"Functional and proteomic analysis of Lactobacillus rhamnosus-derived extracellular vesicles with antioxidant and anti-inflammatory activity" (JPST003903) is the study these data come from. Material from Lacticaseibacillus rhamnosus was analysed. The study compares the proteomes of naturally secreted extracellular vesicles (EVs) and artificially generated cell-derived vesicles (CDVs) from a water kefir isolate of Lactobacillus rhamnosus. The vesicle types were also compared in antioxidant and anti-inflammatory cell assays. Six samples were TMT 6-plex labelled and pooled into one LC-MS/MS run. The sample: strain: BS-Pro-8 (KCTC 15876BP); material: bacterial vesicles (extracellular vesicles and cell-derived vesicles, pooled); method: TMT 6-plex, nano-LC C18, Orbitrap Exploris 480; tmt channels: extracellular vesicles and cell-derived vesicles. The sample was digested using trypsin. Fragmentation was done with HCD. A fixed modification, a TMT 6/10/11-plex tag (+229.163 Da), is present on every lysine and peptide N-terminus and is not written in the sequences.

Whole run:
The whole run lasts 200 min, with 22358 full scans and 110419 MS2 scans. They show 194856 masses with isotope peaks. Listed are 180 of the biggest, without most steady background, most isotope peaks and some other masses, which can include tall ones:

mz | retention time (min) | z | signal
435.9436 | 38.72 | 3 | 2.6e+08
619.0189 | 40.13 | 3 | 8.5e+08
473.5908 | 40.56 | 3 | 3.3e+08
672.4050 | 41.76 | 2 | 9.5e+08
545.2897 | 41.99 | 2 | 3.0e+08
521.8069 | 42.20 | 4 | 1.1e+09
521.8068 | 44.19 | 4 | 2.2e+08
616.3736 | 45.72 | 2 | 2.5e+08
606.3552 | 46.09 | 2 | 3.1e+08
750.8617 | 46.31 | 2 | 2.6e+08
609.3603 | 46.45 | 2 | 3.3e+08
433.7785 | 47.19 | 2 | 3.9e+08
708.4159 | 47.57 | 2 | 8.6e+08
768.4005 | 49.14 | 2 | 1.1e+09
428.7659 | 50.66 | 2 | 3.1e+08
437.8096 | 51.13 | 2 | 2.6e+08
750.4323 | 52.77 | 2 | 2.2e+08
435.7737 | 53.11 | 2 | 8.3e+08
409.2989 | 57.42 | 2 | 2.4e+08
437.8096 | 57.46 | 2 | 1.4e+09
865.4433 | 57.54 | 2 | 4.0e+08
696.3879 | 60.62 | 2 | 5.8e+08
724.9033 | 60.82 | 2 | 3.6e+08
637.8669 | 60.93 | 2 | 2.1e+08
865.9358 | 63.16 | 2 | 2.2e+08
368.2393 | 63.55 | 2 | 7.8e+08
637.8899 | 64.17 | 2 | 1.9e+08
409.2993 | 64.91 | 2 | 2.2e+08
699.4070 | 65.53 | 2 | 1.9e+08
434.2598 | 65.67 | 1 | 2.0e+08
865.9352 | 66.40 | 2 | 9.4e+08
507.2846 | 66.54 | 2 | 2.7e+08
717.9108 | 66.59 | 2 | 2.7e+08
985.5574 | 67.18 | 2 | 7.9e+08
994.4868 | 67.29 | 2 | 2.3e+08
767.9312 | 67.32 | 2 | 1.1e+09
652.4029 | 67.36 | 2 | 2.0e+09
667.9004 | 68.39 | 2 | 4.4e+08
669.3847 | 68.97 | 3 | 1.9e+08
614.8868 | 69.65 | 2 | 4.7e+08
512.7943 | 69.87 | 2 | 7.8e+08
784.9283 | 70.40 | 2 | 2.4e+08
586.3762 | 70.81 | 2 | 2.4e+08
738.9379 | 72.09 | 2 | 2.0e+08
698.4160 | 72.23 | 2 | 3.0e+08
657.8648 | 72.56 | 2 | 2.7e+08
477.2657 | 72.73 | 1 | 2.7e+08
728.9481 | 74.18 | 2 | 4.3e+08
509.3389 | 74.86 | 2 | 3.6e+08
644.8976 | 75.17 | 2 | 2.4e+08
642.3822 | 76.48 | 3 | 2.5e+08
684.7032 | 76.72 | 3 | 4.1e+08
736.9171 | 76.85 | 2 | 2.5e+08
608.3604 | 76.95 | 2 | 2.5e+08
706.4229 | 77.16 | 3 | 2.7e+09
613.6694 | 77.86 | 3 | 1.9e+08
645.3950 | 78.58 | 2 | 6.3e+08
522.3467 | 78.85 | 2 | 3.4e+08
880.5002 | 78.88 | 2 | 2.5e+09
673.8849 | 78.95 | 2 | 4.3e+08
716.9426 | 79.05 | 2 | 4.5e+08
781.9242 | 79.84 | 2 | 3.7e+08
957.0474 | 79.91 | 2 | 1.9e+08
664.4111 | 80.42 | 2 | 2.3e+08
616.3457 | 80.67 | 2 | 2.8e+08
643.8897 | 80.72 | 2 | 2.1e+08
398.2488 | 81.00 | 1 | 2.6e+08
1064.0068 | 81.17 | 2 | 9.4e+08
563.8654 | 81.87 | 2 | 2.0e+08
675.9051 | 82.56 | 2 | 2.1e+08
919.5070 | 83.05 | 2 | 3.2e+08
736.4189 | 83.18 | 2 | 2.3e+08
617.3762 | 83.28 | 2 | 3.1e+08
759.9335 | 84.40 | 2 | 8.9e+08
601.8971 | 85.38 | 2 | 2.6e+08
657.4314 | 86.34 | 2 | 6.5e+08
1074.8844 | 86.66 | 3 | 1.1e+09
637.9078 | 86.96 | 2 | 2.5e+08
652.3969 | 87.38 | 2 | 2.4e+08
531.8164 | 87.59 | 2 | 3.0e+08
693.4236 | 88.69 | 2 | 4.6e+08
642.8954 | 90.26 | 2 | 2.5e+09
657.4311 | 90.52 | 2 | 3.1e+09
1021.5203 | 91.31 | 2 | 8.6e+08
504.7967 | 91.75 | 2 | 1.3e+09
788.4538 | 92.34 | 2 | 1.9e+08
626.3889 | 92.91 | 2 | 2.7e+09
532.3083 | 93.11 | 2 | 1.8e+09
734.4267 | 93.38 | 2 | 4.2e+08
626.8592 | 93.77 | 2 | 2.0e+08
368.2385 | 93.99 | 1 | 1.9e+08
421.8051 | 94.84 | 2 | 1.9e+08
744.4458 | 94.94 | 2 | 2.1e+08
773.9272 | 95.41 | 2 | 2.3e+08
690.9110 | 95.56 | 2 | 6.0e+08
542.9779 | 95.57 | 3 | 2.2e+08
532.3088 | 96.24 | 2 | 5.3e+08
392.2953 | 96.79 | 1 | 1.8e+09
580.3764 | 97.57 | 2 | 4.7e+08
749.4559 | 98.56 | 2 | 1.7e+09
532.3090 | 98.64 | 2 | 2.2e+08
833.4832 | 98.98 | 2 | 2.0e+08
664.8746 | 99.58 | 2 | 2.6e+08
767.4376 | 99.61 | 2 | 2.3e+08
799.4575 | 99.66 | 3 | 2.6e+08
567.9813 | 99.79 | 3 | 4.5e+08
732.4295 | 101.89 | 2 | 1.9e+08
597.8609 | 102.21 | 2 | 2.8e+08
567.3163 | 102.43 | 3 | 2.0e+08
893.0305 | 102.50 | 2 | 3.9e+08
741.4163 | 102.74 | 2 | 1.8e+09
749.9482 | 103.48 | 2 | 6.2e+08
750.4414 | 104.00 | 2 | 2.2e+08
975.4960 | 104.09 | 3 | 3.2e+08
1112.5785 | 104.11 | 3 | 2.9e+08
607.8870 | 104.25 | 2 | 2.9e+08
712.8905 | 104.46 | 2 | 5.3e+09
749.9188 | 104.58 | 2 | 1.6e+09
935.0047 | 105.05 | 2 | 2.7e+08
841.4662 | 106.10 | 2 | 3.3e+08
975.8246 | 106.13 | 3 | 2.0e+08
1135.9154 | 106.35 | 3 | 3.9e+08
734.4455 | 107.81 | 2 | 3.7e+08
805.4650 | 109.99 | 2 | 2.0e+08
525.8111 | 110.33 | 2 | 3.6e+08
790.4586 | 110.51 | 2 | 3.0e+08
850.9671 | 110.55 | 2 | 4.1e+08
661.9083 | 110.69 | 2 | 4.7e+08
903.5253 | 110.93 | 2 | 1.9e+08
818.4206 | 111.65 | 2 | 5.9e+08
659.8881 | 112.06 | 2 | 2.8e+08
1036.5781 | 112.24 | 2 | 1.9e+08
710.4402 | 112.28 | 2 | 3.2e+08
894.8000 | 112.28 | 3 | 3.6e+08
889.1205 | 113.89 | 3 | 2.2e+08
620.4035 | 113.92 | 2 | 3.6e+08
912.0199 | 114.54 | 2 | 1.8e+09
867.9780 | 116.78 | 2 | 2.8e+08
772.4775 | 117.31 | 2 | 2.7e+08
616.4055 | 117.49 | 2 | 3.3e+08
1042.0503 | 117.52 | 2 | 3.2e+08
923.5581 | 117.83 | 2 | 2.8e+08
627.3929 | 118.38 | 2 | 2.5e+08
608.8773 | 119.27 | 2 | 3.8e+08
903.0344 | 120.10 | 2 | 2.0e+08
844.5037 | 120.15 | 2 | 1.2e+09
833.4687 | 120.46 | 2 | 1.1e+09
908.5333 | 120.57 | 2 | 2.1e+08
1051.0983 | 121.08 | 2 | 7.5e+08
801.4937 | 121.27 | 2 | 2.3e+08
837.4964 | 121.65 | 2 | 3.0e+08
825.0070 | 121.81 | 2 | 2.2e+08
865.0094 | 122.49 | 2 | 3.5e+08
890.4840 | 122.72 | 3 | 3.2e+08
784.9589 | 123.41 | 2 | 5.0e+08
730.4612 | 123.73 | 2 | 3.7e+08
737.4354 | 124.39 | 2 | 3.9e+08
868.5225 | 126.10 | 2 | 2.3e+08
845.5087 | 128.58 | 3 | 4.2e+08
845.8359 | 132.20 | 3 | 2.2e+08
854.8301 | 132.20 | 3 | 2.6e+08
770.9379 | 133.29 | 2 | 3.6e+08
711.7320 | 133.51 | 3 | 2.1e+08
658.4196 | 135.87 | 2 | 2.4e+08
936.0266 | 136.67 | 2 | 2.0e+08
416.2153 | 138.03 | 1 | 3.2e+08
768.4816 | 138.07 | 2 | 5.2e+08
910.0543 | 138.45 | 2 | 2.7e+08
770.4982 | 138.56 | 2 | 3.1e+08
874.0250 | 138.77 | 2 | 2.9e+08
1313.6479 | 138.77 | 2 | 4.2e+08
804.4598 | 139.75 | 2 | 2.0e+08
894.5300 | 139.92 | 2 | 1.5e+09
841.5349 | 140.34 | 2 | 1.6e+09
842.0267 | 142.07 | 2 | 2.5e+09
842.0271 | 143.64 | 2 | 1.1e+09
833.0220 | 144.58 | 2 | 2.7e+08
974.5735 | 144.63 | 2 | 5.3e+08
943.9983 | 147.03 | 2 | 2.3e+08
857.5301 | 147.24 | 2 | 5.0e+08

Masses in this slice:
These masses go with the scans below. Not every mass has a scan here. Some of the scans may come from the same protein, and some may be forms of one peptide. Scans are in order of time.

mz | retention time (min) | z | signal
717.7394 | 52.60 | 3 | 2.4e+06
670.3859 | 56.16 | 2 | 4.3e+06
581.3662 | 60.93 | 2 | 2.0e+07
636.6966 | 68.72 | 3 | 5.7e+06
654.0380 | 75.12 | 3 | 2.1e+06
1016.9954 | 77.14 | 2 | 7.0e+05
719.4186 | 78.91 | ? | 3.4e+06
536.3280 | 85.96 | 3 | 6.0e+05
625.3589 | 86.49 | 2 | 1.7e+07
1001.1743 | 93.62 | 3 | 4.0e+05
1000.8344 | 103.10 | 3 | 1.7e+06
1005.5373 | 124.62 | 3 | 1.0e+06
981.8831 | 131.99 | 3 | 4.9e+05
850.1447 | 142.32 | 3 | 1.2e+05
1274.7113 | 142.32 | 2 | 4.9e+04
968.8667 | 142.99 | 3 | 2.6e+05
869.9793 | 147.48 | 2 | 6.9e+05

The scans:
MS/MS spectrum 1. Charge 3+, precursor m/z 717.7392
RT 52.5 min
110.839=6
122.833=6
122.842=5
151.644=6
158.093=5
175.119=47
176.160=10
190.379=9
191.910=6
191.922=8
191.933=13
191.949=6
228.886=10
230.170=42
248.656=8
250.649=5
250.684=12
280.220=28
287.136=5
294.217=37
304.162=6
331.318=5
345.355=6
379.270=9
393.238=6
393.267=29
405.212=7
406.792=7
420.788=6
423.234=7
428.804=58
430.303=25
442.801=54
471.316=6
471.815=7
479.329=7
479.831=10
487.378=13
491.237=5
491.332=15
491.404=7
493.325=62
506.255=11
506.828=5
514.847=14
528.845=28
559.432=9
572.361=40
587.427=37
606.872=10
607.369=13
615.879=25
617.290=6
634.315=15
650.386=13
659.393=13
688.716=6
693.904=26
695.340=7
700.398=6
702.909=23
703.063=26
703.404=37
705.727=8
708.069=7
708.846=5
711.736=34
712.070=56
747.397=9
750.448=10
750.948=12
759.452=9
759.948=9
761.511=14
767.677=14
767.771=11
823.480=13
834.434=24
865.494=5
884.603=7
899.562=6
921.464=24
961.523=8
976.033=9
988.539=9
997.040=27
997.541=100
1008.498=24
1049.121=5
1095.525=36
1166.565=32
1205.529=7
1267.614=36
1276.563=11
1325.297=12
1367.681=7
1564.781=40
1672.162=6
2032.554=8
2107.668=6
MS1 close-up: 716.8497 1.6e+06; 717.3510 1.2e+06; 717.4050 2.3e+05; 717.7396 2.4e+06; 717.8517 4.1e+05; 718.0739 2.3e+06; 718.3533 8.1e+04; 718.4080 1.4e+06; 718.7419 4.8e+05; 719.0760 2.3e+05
Top hit: KPTVTASSSSLQTTER (99%)
Matched peaks: 175.12 is y1 +R, 304.16 is y2 +E, 405.21 is y3 +T, 506.26 is y4 +T, 634.32 is y5 +Q, 747.40 is y6 +L, 834.43 is y7 +S, 921.46 is y8 +S, 1008.50 is y9 +S, 1095.53 is y10 +S, 1166.57 is y11 +A, 1267.61 is y12 +T, 1564.78 is y15 +PTV, 587.43 is b1 +K, 294.22 is b1 2+, 393.27 is b3 2+ +PT, 884.60 is b4 +V, 442.80 is b4 2+, 493.33 is b5 2+ +T, 528.85 is b6 2+ +A, 572.36 is b7 2+ +S, 615.88 is b8 2+ +S, 659.39 is b9 2+ +S, 702.91 is b10 2+ +S, 759.45 is b11 2+ +L, 823.48 is b12 2+ +Q, 158.09 is y1-NH3, 287.14 is y2-NH3, 617.29 is y5-NH3, 606.87 is b8-H2O 2+, 607.37 is b8-NH3 2+, 650.39 is b9-H2O 2+, 693.90 is b10-H2O 2+, 750.45 is b11-H2O 2+, 865.49 is b13-NH3 2+, 559.43 is a1, 711.74 is precursor-H2O 3+, 712.07 is precursor-NH3 3+, 230.17 is whole tag, 703.40 is b10 2+ M+1, 750.95 is b11-H2O 2+ M+1, 759.95 is b11 2+ M+1

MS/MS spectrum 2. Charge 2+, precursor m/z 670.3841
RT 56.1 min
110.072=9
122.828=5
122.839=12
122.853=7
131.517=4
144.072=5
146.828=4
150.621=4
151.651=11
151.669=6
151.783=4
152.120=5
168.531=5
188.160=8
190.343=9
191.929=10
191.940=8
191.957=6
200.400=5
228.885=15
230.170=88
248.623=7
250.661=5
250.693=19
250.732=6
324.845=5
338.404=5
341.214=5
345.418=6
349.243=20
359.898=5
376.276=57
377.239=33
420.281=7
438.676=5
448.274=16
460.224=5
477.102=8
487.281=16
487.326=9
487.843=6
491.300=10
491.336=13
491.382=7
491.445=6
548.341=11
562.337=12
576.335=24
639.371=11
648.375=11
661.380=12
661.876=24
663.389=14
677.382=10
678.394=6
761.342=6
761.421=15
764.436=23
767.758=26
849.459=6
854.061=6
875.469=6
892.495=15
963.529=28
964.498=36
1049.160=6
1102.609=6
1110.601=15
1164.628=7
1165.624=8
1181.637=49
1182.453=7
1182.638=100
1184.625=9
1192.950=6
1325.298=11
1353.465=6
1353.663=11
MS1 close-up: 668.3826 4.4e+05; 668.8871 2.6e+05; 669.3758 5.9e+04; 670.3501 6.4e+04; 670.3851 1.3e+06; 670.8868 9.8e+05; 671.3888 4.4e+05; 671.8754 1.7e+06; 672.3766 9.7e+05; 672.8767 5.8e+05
Top hit: FAQTTADK (99%)
Matched peaks: 376.28 is y1 +K, 491.30 is y2 +D, 562.34 is y3 +A, 663.39 is y4 +T, 764.44 is y5 +T, 892.50 is y6 +Q, 963.53 is y7 +A, 377.24 is b1 +F, 448.27 is b2 +A, 576.34 is b3 +Q, 677.38 is b4 +T, 849.46 is b6 +TA, 964.50 is b7 +D, 875.47 is y6-NH3, 349.24 is a1, 420.28 is a2, 548.34 is a3, 661.38 is precursor-H2O 2+, 661.88 is precursor-NH3 2+, 230.17 is whole tag

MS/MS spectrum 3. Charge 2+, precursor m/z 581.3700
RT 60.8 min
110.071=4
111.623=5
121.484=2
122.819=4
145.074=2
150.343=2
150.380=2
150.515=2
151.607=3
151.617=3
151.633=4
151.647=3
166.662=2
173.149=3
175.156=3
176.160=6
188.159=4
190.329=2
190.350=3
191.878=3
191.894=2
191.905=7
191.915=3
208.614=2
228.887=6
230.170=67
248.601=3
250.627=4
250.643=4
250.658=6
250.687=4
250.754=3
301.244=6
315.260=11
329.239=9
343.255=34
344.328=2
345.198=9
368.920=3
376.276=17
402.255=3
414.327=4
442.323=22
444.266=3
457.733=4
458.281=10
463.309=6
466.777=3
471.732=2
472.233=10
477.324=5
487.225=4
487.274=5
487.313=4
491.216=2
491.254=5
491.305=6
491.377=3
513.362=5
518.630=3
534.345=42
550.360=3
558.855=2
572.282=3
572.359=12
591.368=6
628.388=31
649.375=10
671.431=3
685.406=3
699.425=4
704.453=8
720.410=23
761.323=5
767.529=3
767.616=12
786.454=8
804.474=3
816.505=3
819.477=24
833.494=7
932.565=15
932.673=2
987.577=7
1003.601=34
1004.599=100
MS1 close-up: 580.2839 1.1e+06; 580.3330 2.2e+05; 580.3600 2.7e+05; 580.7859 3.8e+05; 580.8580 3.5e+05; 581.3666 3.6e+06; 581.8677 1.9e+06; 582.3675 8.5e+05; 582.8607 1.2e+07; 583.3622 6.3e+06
Top hit: LVADGTK (90%)
Matched peaks: 376.28 is y1 +K, 477.32 is y2 +T, 534.35 is y3 +G, 649.38 is y4 +D, 720.41 is y5 +A, 819.48 is y6 +V, 343.26 is b1 +L, 442.32 is b2 +V, 513.36 is b3 +A, 628.39 is b4 +D, 685.41 is b5 +G, 786.45 is b6 +T, 315.26 is a1, 414.33 is a2, 572.36 is precursor-H2O 2+, 230.17 is whole tag

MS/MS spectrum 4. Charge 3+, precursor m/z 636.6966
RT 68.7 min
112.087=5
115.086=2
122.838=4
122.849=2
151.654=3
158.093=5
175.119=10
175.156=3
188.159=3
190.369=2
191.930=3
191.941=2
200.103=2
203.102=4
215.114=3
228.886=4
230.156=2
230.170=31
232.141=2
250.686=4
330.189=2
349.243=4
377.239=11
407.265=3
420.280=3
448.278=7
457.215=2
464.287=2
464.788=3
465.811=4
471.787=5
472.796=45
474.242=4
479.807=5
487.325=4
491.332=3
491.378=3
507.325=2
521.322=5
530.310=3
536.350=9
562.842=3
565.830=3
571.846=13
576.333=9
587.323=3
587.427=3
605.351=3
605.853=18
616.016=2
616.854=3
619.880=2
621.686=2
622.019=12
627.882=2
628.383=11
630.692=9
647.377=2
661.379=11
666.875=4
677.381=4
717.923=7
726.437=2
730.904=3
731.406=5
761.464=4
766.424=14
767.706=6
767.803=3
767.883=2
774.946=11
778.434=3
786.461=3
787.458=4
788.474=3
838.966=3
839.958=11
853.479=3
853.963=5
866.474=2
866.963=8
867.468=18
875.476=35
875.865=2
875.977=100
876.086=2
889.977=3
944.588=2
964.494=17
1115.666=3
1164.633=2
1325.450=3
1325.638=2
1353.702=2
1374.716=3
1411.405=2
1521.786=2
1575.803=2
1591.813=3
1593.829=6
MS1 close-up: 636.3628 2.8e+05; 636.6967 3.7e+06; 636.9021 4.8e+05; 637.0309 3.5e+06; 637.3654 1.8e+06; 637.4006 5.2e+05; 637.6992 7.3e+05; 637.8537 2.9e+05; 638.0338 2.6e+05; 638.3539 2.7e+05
Relative to scan 2, the neutral mass is about 568.31 Da heavier. The peaks in common include that scan's b1, b2, b3, b4 and b7. Shifted by that mass: that scan's y1 to 944.59 (y6 here).
Top hit: FAQTTADKLNQGR (99%)
Matched peaks: 175.12 is y1 +R, 232.14 is y2 +G, 474.24 is y4 +NQ, 587.32 is y5 +L, 944.59 is y6 +K, 472.80 is y6 2+, 530.31 is y7 2+ +D, 565.83 is y8 2+ +A, 666.88 is y10 2+ +TT, 730.90 is y11 2+ +Q, 766.42 is y12 2+ +A, 377.24 is b1 +F, 448.28 is b2 +A, 576.33 is b3 +Q, 677.38 is b4 +T, 778.43 is b5 +T, 964.49 is b7 +AD, 661.38 is b8 2+ +K, 717.92 is b9 2+ +L, 774.95 is b10 2+ +N, 838.97 is b11 2+ +Q, 158.09 is y1-NH3, 215.11 is y2-NH3, 457.22 is y4-NH3, 464.29 is y6-NH3 2+, 349.24 is a1, 420.28 is a2, 630.69 is precursor-H2O 3+, 112.09 is R-NH3 immonium, 230.17 is whole tag, 731.41 is y11 2+ M+1

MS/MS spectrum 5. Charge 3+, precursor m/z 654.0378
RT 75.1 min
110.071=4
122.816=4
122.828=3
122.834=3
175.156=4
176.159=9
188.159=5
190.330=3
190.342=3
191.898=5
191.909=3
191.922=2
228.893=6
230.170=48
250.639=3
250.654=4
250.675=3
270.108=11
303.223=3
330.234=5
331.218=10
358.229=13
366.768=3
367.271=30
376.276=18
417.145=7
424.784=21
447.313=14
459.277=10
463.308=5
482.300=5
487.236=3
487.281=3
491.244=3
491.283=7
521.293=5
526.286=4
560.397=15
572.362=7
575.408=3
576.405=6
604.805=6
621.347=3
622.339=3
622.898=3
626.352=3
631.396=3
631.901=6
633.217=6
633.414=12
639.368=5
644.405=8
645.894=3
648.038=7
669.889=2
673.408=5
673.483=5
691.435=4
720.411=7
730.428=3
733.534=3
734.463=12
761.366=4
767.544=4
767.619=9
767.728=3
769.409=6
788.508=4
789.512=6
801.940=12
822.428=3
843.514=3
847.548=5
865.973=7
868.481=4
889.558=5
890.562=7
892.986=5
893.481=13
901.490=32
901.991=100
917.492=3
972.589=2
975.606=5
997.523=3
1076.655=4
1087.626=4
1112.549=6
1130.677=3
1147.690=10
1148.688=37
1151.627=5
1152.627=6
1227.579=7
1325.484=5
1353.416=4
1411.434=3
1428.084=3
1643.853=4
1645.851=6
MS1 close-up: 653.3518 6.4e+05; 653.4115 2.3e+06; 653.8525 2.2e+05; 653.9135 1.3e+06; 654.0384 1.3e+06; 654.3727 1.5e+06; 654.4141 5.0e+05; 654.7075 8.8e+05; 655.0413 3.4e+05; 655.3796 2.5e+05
Top hit: QYTFVEDDKK (99%)
Matched peaks: 376.28 is y1 +K, 733.53 is y2 +K, 367.27 is y2 2+, 424.78 is y3 2+ +D, 482.30 is y4 2+ +D, 669.89 is y7 2+ +FVE, 720.41 is y8 2+ +T, 801.94 is y9 2+ +Y, 358.23 is b1 +Q, 521.29 is b2 +Y, 622.34 is b3 +T, 769.41 is b4 +F, 868.48 is b5 +V, 997.52 is b6 +E, 1112.55 is b7 +D, 1227.58 is b8 +D, 330.23 is a1, 648.04 is precursor-H2O 3+, 230.17 is whole tag
Likely interfering peptide: TQLTGLSK, 2+, precursor 653.41. Ions: 459.28 is b2, 463.31 is y2, 572.36 is b3, 633.41 is y4, 673.41 is b4, 730.43 is b5, 734.46 is y5, 843.51 is b6, 847.55 is y6, 975.61 is y7

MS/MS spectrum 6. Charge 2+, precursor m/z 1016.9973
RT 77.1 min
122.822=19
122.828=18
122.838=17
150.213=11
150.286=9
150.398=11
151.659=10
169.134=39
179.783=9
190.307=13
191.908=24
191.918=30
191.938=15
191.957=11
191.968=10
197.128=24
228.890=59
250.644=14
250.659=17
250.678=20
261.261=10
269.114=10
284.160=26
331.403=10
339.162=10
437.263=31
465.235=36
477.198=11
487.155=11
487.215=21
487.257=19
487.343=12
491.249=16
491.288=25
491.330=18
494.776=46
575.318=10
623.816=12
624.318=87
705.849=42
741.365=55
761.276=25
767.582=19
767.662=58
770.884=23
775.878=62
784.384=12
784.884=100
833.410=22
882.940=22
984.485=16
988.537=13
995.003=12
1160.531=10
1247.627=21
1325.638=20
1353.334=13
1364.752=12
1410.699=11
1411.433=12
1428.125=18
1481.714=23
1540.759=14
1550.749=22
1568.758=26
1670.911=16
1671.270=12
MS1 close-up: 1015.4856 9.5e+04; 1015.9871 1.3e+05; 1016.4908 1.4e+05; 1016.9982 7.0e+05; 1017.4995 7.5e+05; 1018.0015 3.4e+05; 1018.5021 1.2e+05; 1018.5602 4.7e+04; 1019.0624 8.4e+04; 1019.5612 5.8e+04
Top hit: GKNDDGSDYASPVSY (99%)
Matched peaks: 269.11 is y2 +SY, 465.24 is y4 +PV, 1247.63 is b8, 624.32 is b8 2+, 1410.70 is b9 +Y, 705.85 is b9 2+, 1481.71 is b10 +A, 741.37 is b10 2+, 1568.76 is b11 +S, 784.88 is b11 2+, 833.41 is b12 2+ +P, 882.94 is b13 2+ +V, 1550.75 is b11-H2O, 775.88 is b11-H2O 2+, 1540.76 is a11, 284.16 is internal SPV

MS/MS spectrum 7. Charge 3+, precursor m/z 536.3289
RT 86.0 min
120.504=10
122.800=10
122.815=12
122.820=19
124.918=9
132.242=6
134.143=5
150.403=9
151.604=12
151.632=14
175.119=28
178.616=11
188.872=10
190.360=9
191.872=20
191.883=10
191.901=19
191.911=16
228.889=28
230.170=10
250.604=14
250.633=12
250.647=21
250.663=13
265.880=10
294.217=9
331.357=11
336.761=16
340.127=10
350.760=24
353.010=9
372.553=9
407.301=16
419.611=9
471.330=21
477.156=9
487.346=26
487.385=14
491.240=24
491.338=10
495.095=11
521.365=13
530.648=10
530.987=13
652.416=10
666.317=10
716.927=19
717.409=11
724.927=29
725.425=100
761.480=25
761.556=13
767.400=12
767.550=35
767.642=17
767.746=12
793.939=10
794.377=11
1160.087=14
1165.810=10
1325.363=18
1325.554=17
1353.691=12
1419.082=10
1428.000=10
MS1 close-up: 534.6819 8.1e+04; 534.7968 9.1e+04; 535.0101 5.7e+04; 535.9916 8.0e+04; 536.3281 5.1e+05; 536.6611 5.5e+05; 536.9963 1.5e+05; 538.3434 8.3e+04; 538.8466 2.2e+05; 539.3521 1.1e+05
Top hit: KLIQQFSER (99%)
Matched peaks: 175.12 is y1 +R, 666.32 is y5, 794.38 is y6 +Q, 294.22 is b1 2+ +K, 350.76 is b2 2+ +L, 407.30 is b3 2+ +I, 471.33 is b4 2+ +Q, 716.93 is b8 2+, 530.65 is precursor-NH3 3+, 230.17 is whole tag, 530.99 is precursor-NH3 3+ M+1

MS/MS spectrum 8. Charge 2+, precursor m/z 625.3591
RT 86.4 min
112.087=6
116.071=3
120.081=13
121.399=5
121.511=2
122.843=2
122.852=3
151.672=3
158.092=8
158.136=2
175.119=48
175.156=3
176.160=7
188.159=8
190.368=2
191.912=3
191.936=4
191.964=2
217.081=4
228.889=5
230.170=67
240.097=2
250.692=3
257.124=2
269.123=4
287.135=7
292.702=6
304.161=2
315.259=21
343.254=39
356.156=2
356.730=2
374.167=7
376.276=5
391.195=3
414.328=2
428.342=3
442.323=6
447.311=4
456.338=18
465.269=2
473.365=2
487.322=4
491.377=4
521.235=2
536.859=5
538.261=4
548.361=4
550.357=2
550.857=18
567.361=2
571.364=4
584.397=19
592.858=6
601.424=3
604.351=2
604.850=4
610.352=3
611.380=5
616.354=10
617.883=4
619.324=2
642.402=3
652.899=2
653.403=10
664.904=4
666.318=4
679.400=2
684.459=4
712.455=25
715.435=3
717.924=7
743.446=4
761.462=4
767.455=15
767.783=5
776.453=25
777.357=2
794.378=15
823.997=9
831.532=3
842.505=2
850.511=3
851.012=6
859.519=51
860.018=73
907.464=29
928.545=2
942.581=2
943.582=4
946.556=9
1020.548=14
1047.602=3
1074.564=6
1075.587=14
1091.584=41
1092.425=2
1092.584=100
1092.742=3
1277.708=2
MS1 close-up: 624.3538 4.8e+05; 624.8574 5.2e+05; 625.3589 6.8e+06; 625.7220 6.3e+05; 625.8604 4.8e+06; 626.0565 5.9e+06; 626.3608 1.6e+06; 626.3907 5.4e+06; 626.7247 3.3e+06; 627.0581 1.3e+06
Relative to scan 7, the neutral mass is about 357.26 Da lighter. The peaks in common include that scan's y1, y5 and y6.
Top hit: LIQQFSER (99%)
Matched peaks: 175.12 is y1 +R, 304.16 is y2 +E, 391.20 is y3 +S, 538.26 is y4 +F, 666.32 is y5 +Q, 794.38 is y6 +Q, 907.46 is y7 +I, 343.25 is b1 +L, 456.34 is b2 +I, 584.40 is b3 +Q, 712.46 is b4 +Q, 859.52 is b5 +F, 946.56 is b6 +S, 158.09 is y1-NH3, 287.14 is y2-NH3, 374.17 is y3-NH3, 521.24 is y4-NH3, 777.36 is y6-NH3, 928.55 is b6-H2O, 315.26 is a1, 428.34 is a2, 684.46 is a4, 831.53 is a5, 616.35 is precursor-H2O 2+, 112.09 is R-NH3 immonium, 120.08 is F immonium, 230.17 is whole tag

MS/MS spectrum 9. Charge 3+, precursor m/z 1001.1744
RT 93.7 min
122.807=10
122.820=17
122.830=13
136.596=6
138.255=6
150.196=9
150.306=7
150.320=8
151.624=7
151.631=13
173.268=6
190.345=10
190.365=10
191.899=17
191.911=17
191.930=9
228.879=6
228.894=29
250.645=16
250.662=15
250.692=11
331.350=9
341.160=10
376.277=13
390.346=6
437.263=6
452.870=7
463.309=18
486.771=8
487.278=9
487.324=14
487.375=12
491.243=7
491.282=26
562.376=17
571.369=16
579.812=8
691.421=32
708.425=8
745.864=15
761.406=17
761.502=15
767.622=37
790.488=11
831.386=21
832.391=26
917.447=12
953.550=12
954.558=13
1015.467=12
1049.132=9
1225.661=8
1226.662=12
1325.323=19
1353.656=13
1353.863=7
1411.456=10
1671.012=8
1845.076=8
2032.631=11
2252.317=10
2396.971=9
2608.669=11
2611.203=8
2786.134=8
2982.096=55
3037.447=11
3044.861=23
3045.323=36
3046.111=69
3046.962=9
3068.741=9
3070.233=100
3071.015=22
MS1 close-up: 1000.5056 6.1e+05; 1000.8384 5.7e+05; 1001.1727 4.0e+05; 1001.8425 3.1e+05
Top hit: EIVHNGSGYSTDGDIGNTYVEVSK selected as M+2 (85%); or none of these (15%)
Matched peaks: 376.28 is y1 +K, 463.31 is y2 +S, 562.38 is y3 +V, 691.42 is y4 +E, 790.49 is y5 +V, 953.55 is y6 +Y, 1225.66 is y9 +GNT, 571.37 is b3 +EIV, 708.43 is b4 +H, 831.39 is b14 2+, 1015.47 is b18-NH3 2+, 954.56 is y6 M+1, 1226.66 is y9 M+1

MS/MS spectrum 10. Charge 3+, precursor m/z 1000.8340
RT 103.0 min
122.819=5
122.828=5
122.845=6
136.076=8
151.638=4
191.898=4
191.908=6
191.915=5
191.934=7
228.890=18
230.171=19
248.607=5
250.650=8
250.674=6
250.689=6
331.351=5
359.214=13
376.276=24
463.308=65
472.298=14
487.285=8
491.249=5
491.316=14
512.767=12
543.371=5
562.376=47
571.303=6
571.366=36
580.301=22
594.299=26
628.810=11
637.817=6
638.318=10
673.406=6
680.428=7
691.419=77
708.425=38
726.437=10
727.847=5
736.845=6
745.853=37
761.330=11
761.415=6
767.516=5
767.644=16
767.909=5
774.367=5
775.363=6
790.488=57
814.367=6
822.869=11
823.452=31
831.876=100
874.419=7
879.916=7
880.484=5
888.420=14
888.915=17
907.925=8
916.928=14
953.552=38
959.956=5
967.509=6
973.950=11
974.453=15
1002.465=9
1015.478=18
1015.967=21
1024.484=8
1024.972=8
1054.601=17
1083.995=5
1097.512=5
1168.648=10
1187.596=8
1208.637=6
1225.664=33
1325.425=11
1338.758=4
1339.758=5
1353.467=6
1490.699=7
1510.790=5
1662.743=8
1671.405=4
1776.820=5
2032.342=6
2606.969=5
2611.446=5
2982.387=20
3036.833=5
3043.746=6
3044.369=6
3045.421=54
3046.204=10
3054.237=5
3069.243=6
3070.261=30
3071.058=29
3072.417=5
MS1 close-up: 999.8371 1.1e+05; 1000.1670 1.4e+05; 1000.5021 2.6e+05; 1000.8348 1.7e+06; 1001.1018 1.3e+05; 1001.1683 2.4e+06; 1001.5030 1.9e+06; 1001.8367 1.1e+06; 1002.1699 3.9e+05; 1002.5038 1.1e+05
Top hit: EIVHN(+0.98)GSGYSTDGDIGNTYVEVSK (99%)
Matched peaks: 376.28 is y1 +K, 463.31 is y2 +S, 562.38 is y3 +V, 691.42 is y4 +E, 790.49 is y5 +V, 953.55 is y6 +Y, 1054.60 is y7 +T, 1168.65 is y8 +N, 1225.66 is y9 +G, 1338.76 is y10 +I, 1510.79 is y12 +GD, 359.21 is b1 +E, 472.30 is b2 +I, 571.37 is b3 +V, 708.43 is b4 +H, 823.45 is b5 +N(+0.98), 967.51 is b7 +GS, 512.77 is b8 2+ +G, 1187.60 is b9 +Y, 594.30 is b9 2+, 637.82 is b10 2+ +S, 1490.70 is b12 +TD, 745.85 is b12 2+, 774.37 is b13 2+ +G, 1662.74 is b14 +D, 831.88 is b14 2+, 888.42 is b15 2+ +I, 916.93 is b16 2+ +G, 973.95 is b17 2+ +N, 1024.48 is b18 2+ +T, 673.41 is y4-H2O, 1208.64 is y9-NH3, 628.81 is b10-H2O 2+, 736.85 is b12-H2O 2+, 822.87 is b14-H2O 2+, 907.93 is b16-H2O 2+, 1015.48 is b18-H2O 2+, 1015.97 is b18-NH3 2+, 543.37 is a3, 680.43 is a4, 491.25 is internal YVEV, 136.08 is Y immonium, 230.17 is whole tag, 888.92 is b15 2+ M+1, 974.45 is b17 2+ M+1, 1339.76 is y10 M+1

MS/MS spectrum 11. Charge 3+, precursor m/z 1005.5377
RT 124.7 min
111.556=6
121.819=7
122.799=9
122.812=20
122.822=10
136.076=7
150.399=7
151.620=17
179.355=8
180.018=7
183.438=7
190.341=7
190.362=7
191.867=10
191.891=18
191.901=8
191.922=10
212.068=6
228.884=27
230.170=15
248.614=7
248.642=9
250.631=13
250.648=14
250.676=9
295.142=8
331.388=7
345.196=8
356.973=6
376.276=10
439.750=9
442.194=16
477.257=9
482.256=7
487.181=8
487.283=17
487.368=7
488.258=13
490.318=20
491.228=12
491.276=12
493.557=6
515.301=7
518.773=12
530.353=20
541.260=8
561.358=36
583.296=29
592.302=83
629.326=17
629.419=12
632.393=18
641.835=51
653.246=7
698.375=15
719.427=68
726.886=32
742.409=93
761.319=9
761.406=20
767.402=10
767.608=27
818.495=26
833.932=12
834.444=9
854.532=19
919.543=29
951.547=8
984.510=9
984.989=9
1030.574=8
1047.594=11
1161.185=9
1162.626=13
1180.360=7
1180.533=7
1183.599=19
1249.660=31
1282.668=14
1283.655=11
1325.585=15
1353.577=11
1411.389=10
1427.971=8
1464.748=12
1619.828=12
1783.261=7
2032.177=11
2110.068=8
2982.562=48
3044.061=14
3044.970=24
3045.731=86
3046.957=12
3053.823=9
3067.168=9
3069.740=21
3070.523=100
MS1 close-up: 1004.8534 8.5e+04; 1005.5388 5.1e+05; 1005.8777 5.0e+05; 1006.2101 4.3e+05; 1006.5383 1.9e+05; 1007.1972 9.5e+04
Top hit: DHFLPNTEVLGVDVSDQTVSAANK (99%)
Matched peaks: 376.28 is y1 +K, 490.32 is y2 +N, 561.36 is y3 +A, 632.39 is y4 +A, 719.43 is y5 +S, 818.50 is y6 +V, 919.54 is y7 +T, 1047.59 is y8 +Q, 1162.63 is y9 +D, 1249.66 is y10 +S, 1619.83 is y14, 345.20 is b1 +D, 482.26 is b2 +H, 629.33 is b3 +F, 742.41 is b4 +L, 477.26 is b6 2+ +PN, 1183.60 is b8 +TE, 592.30 is b8 2+, 1282.67 is b9 +V, 641.84 is b9 2+, 698.38 is b10 2+ +L, 726.89 is b11 2+ +G, 833.93 is b13 2+ +VD, 984.51 is b16 2+ +VSD, 1030.57 is y8-NH3, 515.30 is y8-H2O 2+, 518.77 is b7-H2O 2+, 583.30 is b8-H2O 2+, 442.19 is internal PNTE, 541.26 is internal PNTEV, 230.17 is whole tag

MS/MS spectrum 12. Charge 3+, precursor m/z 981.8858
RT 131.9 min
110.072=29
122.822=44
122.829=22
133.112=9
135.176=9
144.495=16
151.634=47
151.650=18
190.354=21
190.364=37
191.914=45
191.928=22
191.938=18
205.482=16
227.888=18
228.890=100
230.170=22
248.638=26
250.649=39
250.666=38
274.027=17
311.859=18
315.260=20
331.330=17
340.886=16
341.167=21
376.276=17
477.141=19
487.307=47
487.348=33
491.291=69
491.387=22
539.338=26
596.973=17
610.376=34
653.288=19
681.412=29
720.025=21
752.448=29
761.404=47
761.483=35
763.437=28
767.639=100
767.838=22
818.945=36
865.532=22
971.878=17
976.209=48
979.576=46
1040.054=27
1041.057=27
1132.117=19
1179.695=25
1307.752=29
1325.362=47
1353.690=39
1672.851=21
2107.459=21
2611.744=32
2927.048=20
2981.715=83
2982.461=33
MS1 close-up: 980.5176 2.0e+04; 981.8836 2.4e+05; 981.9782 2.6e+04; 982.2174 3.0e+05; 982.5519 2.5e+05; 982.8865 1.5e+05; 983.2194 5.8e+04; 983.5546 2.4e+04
Top hit: LATTVTNVLDNHQQTVNLAAAYK (90%)
Matched peaks: 376.28 is y1 +K, 539.34 is y2 +Y, 610.38 is y3 +A, 681.41 is y4 +A, 752.45 is y5 +A, 865.53 is y6 +L, 979.58 is y7 +N, 1179.70 is y9 +TV, 1307.75 is y10 +Q, 818.95 is b13 2+, 1040.05 is b17 2+, 1132.12 is b19 2+ +LA, 315.26 is a1, 487.35 is a3, 976.21 is precursor-NH3 3+, 110.07 is H immonium, 230.17 is whole tag

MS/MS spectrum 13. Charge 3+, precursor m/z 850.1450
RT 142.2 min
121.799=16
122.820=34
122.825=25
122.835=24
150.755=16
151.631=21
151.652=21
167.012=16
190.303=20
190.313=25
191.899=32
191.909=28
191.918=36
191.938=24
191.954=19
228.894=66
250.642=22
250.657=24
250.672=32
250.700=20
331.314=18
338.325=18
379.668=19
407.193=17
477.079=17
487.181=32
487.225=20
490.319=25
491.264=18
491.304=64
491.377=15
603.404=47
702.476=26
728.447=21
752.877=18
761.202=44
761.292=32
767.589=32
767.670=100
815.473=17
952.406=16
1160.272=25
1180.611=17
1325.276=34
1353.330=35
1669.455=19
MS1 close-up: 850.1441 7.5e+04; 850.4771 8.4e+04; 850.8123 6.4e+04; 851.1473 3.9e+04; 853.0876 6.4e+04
Top hit: GSALGISQDFNQGLTQVLNK (85%); or none of these (15%)
Matched peaks: 490.32 is y2 +NK, 603.40 is y3 +L, 702.48 is y4 +V, 728.45 is b6, 815.47 is b7 +S

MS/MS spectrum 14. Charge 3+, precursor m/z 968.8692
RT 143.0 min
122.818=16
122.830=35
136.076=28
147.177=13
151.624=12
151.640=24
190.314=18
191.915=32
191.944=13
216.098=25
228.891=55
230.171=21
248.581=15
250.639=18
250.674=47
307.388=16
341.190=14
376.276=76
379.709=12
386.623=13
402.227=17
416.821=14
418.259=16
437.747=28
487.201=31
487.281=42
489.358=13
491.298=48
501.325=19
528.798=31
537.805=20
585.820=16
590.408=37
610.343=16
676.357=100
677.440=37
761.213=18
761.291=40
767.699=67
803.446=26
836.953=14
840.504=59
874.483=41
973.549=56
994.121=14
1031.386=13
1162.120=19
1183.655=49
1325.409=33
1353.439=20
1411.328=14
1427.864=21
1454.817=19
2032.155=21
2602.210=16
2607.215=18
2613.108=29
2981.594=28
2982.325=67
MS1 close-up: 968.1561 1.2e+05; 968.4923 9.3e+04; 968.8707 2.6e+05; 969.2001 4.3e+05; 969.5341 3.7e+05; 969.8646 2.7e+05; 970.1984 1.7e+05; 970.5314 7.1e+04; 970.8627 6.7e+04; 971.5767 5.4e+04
Top hit: ATVSSQAVTNYVSALSQQYSTIK (99%)
Matched peaks: 376.28 is y1 +K, 489.36 is y2 +I, 590.41 is y3 +T, 677.44 is y4 +S, 840.50 is y5 +Y, 1183.66 is y8 +SQQ, 1454.82 is y11 +SAL, 501.33 is b3 +ATV, 803.45 is b6 +SSQ, 874.48 is b7 +A, 973.55 is b8 +V, 136.08 is Y immonium, 230.17 is whole tag

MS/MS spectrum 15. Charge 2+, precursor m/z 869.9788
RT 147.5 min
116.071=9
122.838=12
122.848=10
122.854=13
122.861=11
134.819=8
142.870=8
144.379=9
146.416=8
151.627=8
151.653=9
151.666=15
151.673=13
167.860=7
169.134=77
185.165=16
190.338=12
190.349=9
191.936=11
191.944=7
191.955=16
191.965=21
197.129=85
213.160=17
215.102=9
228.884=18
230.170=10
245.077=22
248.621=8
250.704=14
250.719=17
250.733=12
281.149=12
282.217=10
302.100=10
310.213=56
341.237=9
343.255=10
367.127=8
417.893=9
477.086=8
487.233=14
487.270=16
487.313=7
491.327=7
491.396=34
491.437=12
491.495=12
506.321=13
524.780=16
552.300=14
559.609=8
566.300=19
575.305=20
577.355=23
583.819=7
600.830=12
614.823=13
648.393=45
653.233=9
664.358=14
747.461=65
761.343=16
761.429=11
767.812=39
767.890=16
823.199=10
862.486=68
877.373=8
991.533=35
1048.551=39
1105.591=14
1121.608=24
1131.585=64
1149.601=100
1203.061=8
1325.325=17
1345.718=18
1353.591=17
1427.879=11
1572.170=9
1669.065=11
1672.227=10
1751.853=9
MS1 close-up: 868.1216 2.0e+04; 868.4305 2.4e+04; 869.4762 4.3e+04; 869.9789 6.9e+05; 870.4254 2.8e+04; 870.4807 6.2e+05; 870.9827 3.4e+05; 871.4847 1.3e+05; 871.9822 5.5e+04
Top hit: LYAAVDEGTPVIVY (99%)
Matched peaks: 281.15 is y2 +VY, 343.26 is b1 +L, 506.32 is b2 +Y, 577.36 is b3 +A, 648.39 is b4 +A, 747.46 is b5 +V, 862.49 is b6 +D, 991.53 is b7 +E, 1048.55 is b8 +G, 1149.60 is b9 +T, 1345.72 is b11 +PV, 1131.59 is b9-H2O, 1121.61 is a9, 302.10 is internal DEG, 310.21 is internal PVI, 230.17 is whole tag

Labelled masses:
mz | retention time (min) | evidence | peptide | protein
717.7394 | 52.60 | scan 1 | KPTVTASSSSLQTTER | L,D-transpeptidase/peptidoglycan binding protein (A0A508YP55)
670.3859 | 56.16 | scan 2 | FAQTTADK | L,D-transpeptidase/peptidoglycan binding protein (A0A508YP55)
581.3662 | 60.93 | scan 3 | LVADGTK | L,D-transpeptidase/peptidoglycan binding protein (A0A508YP55)
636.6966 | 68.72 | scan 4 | FAQTTADKLNQGR | L,D-transpeptidase/peptidoglycan binding protein (A0A508YP55)
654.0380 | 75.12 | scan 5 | QYTFVEDDKK | L,D-transpeptidase/peptidoglycan binding protein (A0A508YP55)
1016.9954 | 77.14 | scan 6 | GKNDDGSDYASPVSY | L,D-transpeptidase/peptidoglycan binding protein (A0A508YP55)
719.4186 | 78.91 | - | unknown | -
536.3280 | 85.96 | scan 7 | KLIQQFSER | L,D-transpeptidase/peptidoglycan binding protein (A0A508YP55)
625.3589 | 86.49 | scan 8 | LIQQFSER | L,D-transpeptidase/peptidoglycan binding protein (A0A508YP55)
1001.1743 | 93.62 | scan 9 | EIVHNGSGYSTDGDIGNTYVEVSK selected as M+2 | L,D-transpeptidase/peptidoglycan binding protein (A0A508YP55)
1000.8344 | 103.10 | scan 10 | EIVHN(+0.98)GSGYSTDGDIGNTYVEVSK | L,D-transpeptidase/peptidoglycan binding protein (A0A508YP55)
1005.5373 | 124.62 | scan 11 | DHFLPNTEVLGVDVSDQTVSAANK | L,D-transpeptidase/peptidoglycan binding protein (A0A508YP55)
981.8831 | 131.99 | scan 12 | LATTVTNVLDNHQQTVNLAAAYK | L,D-transpeptidase/peptidoglycan binding protein (A0A508YP55)
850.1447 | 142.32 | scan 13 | GSALGISQDFNQGLTQVLNK | L,D-transpeptidase/peptidoglycan binding protein (A0A508YP55)
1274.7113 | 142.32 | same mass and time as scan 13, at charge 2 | GSALGISQDFNQGLTQVLNK | L,D-transpeptidase/peptidoglycan binding protein (A0A508YP55)
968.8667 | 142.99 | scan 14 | ATVSSQAVTNYVSALSQQYSTIK | L,D-transpeptidase/peptidoglycan binding protein (A0A508YP55)
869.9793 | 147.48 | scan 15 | LYAAVDEGTPVIVY | L,D-transpeptidase/peptidoglycan binding protein (A0A508YP55)

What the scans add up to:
- Scans 1, 2, 3, 4, 5, 6, 7, 8, 9, 10, 11, 12, 13, 14 and 15: 14 peptides of L,D-transpeptidase/peptidoglycan binding protein (E6L36_02065, A0A508YP55). These scans cover residues 31-73, 79-98, 130-142, 150-156, 173-211, 248-270, 316-339, 385-399 and 443-456 of its 456 residues.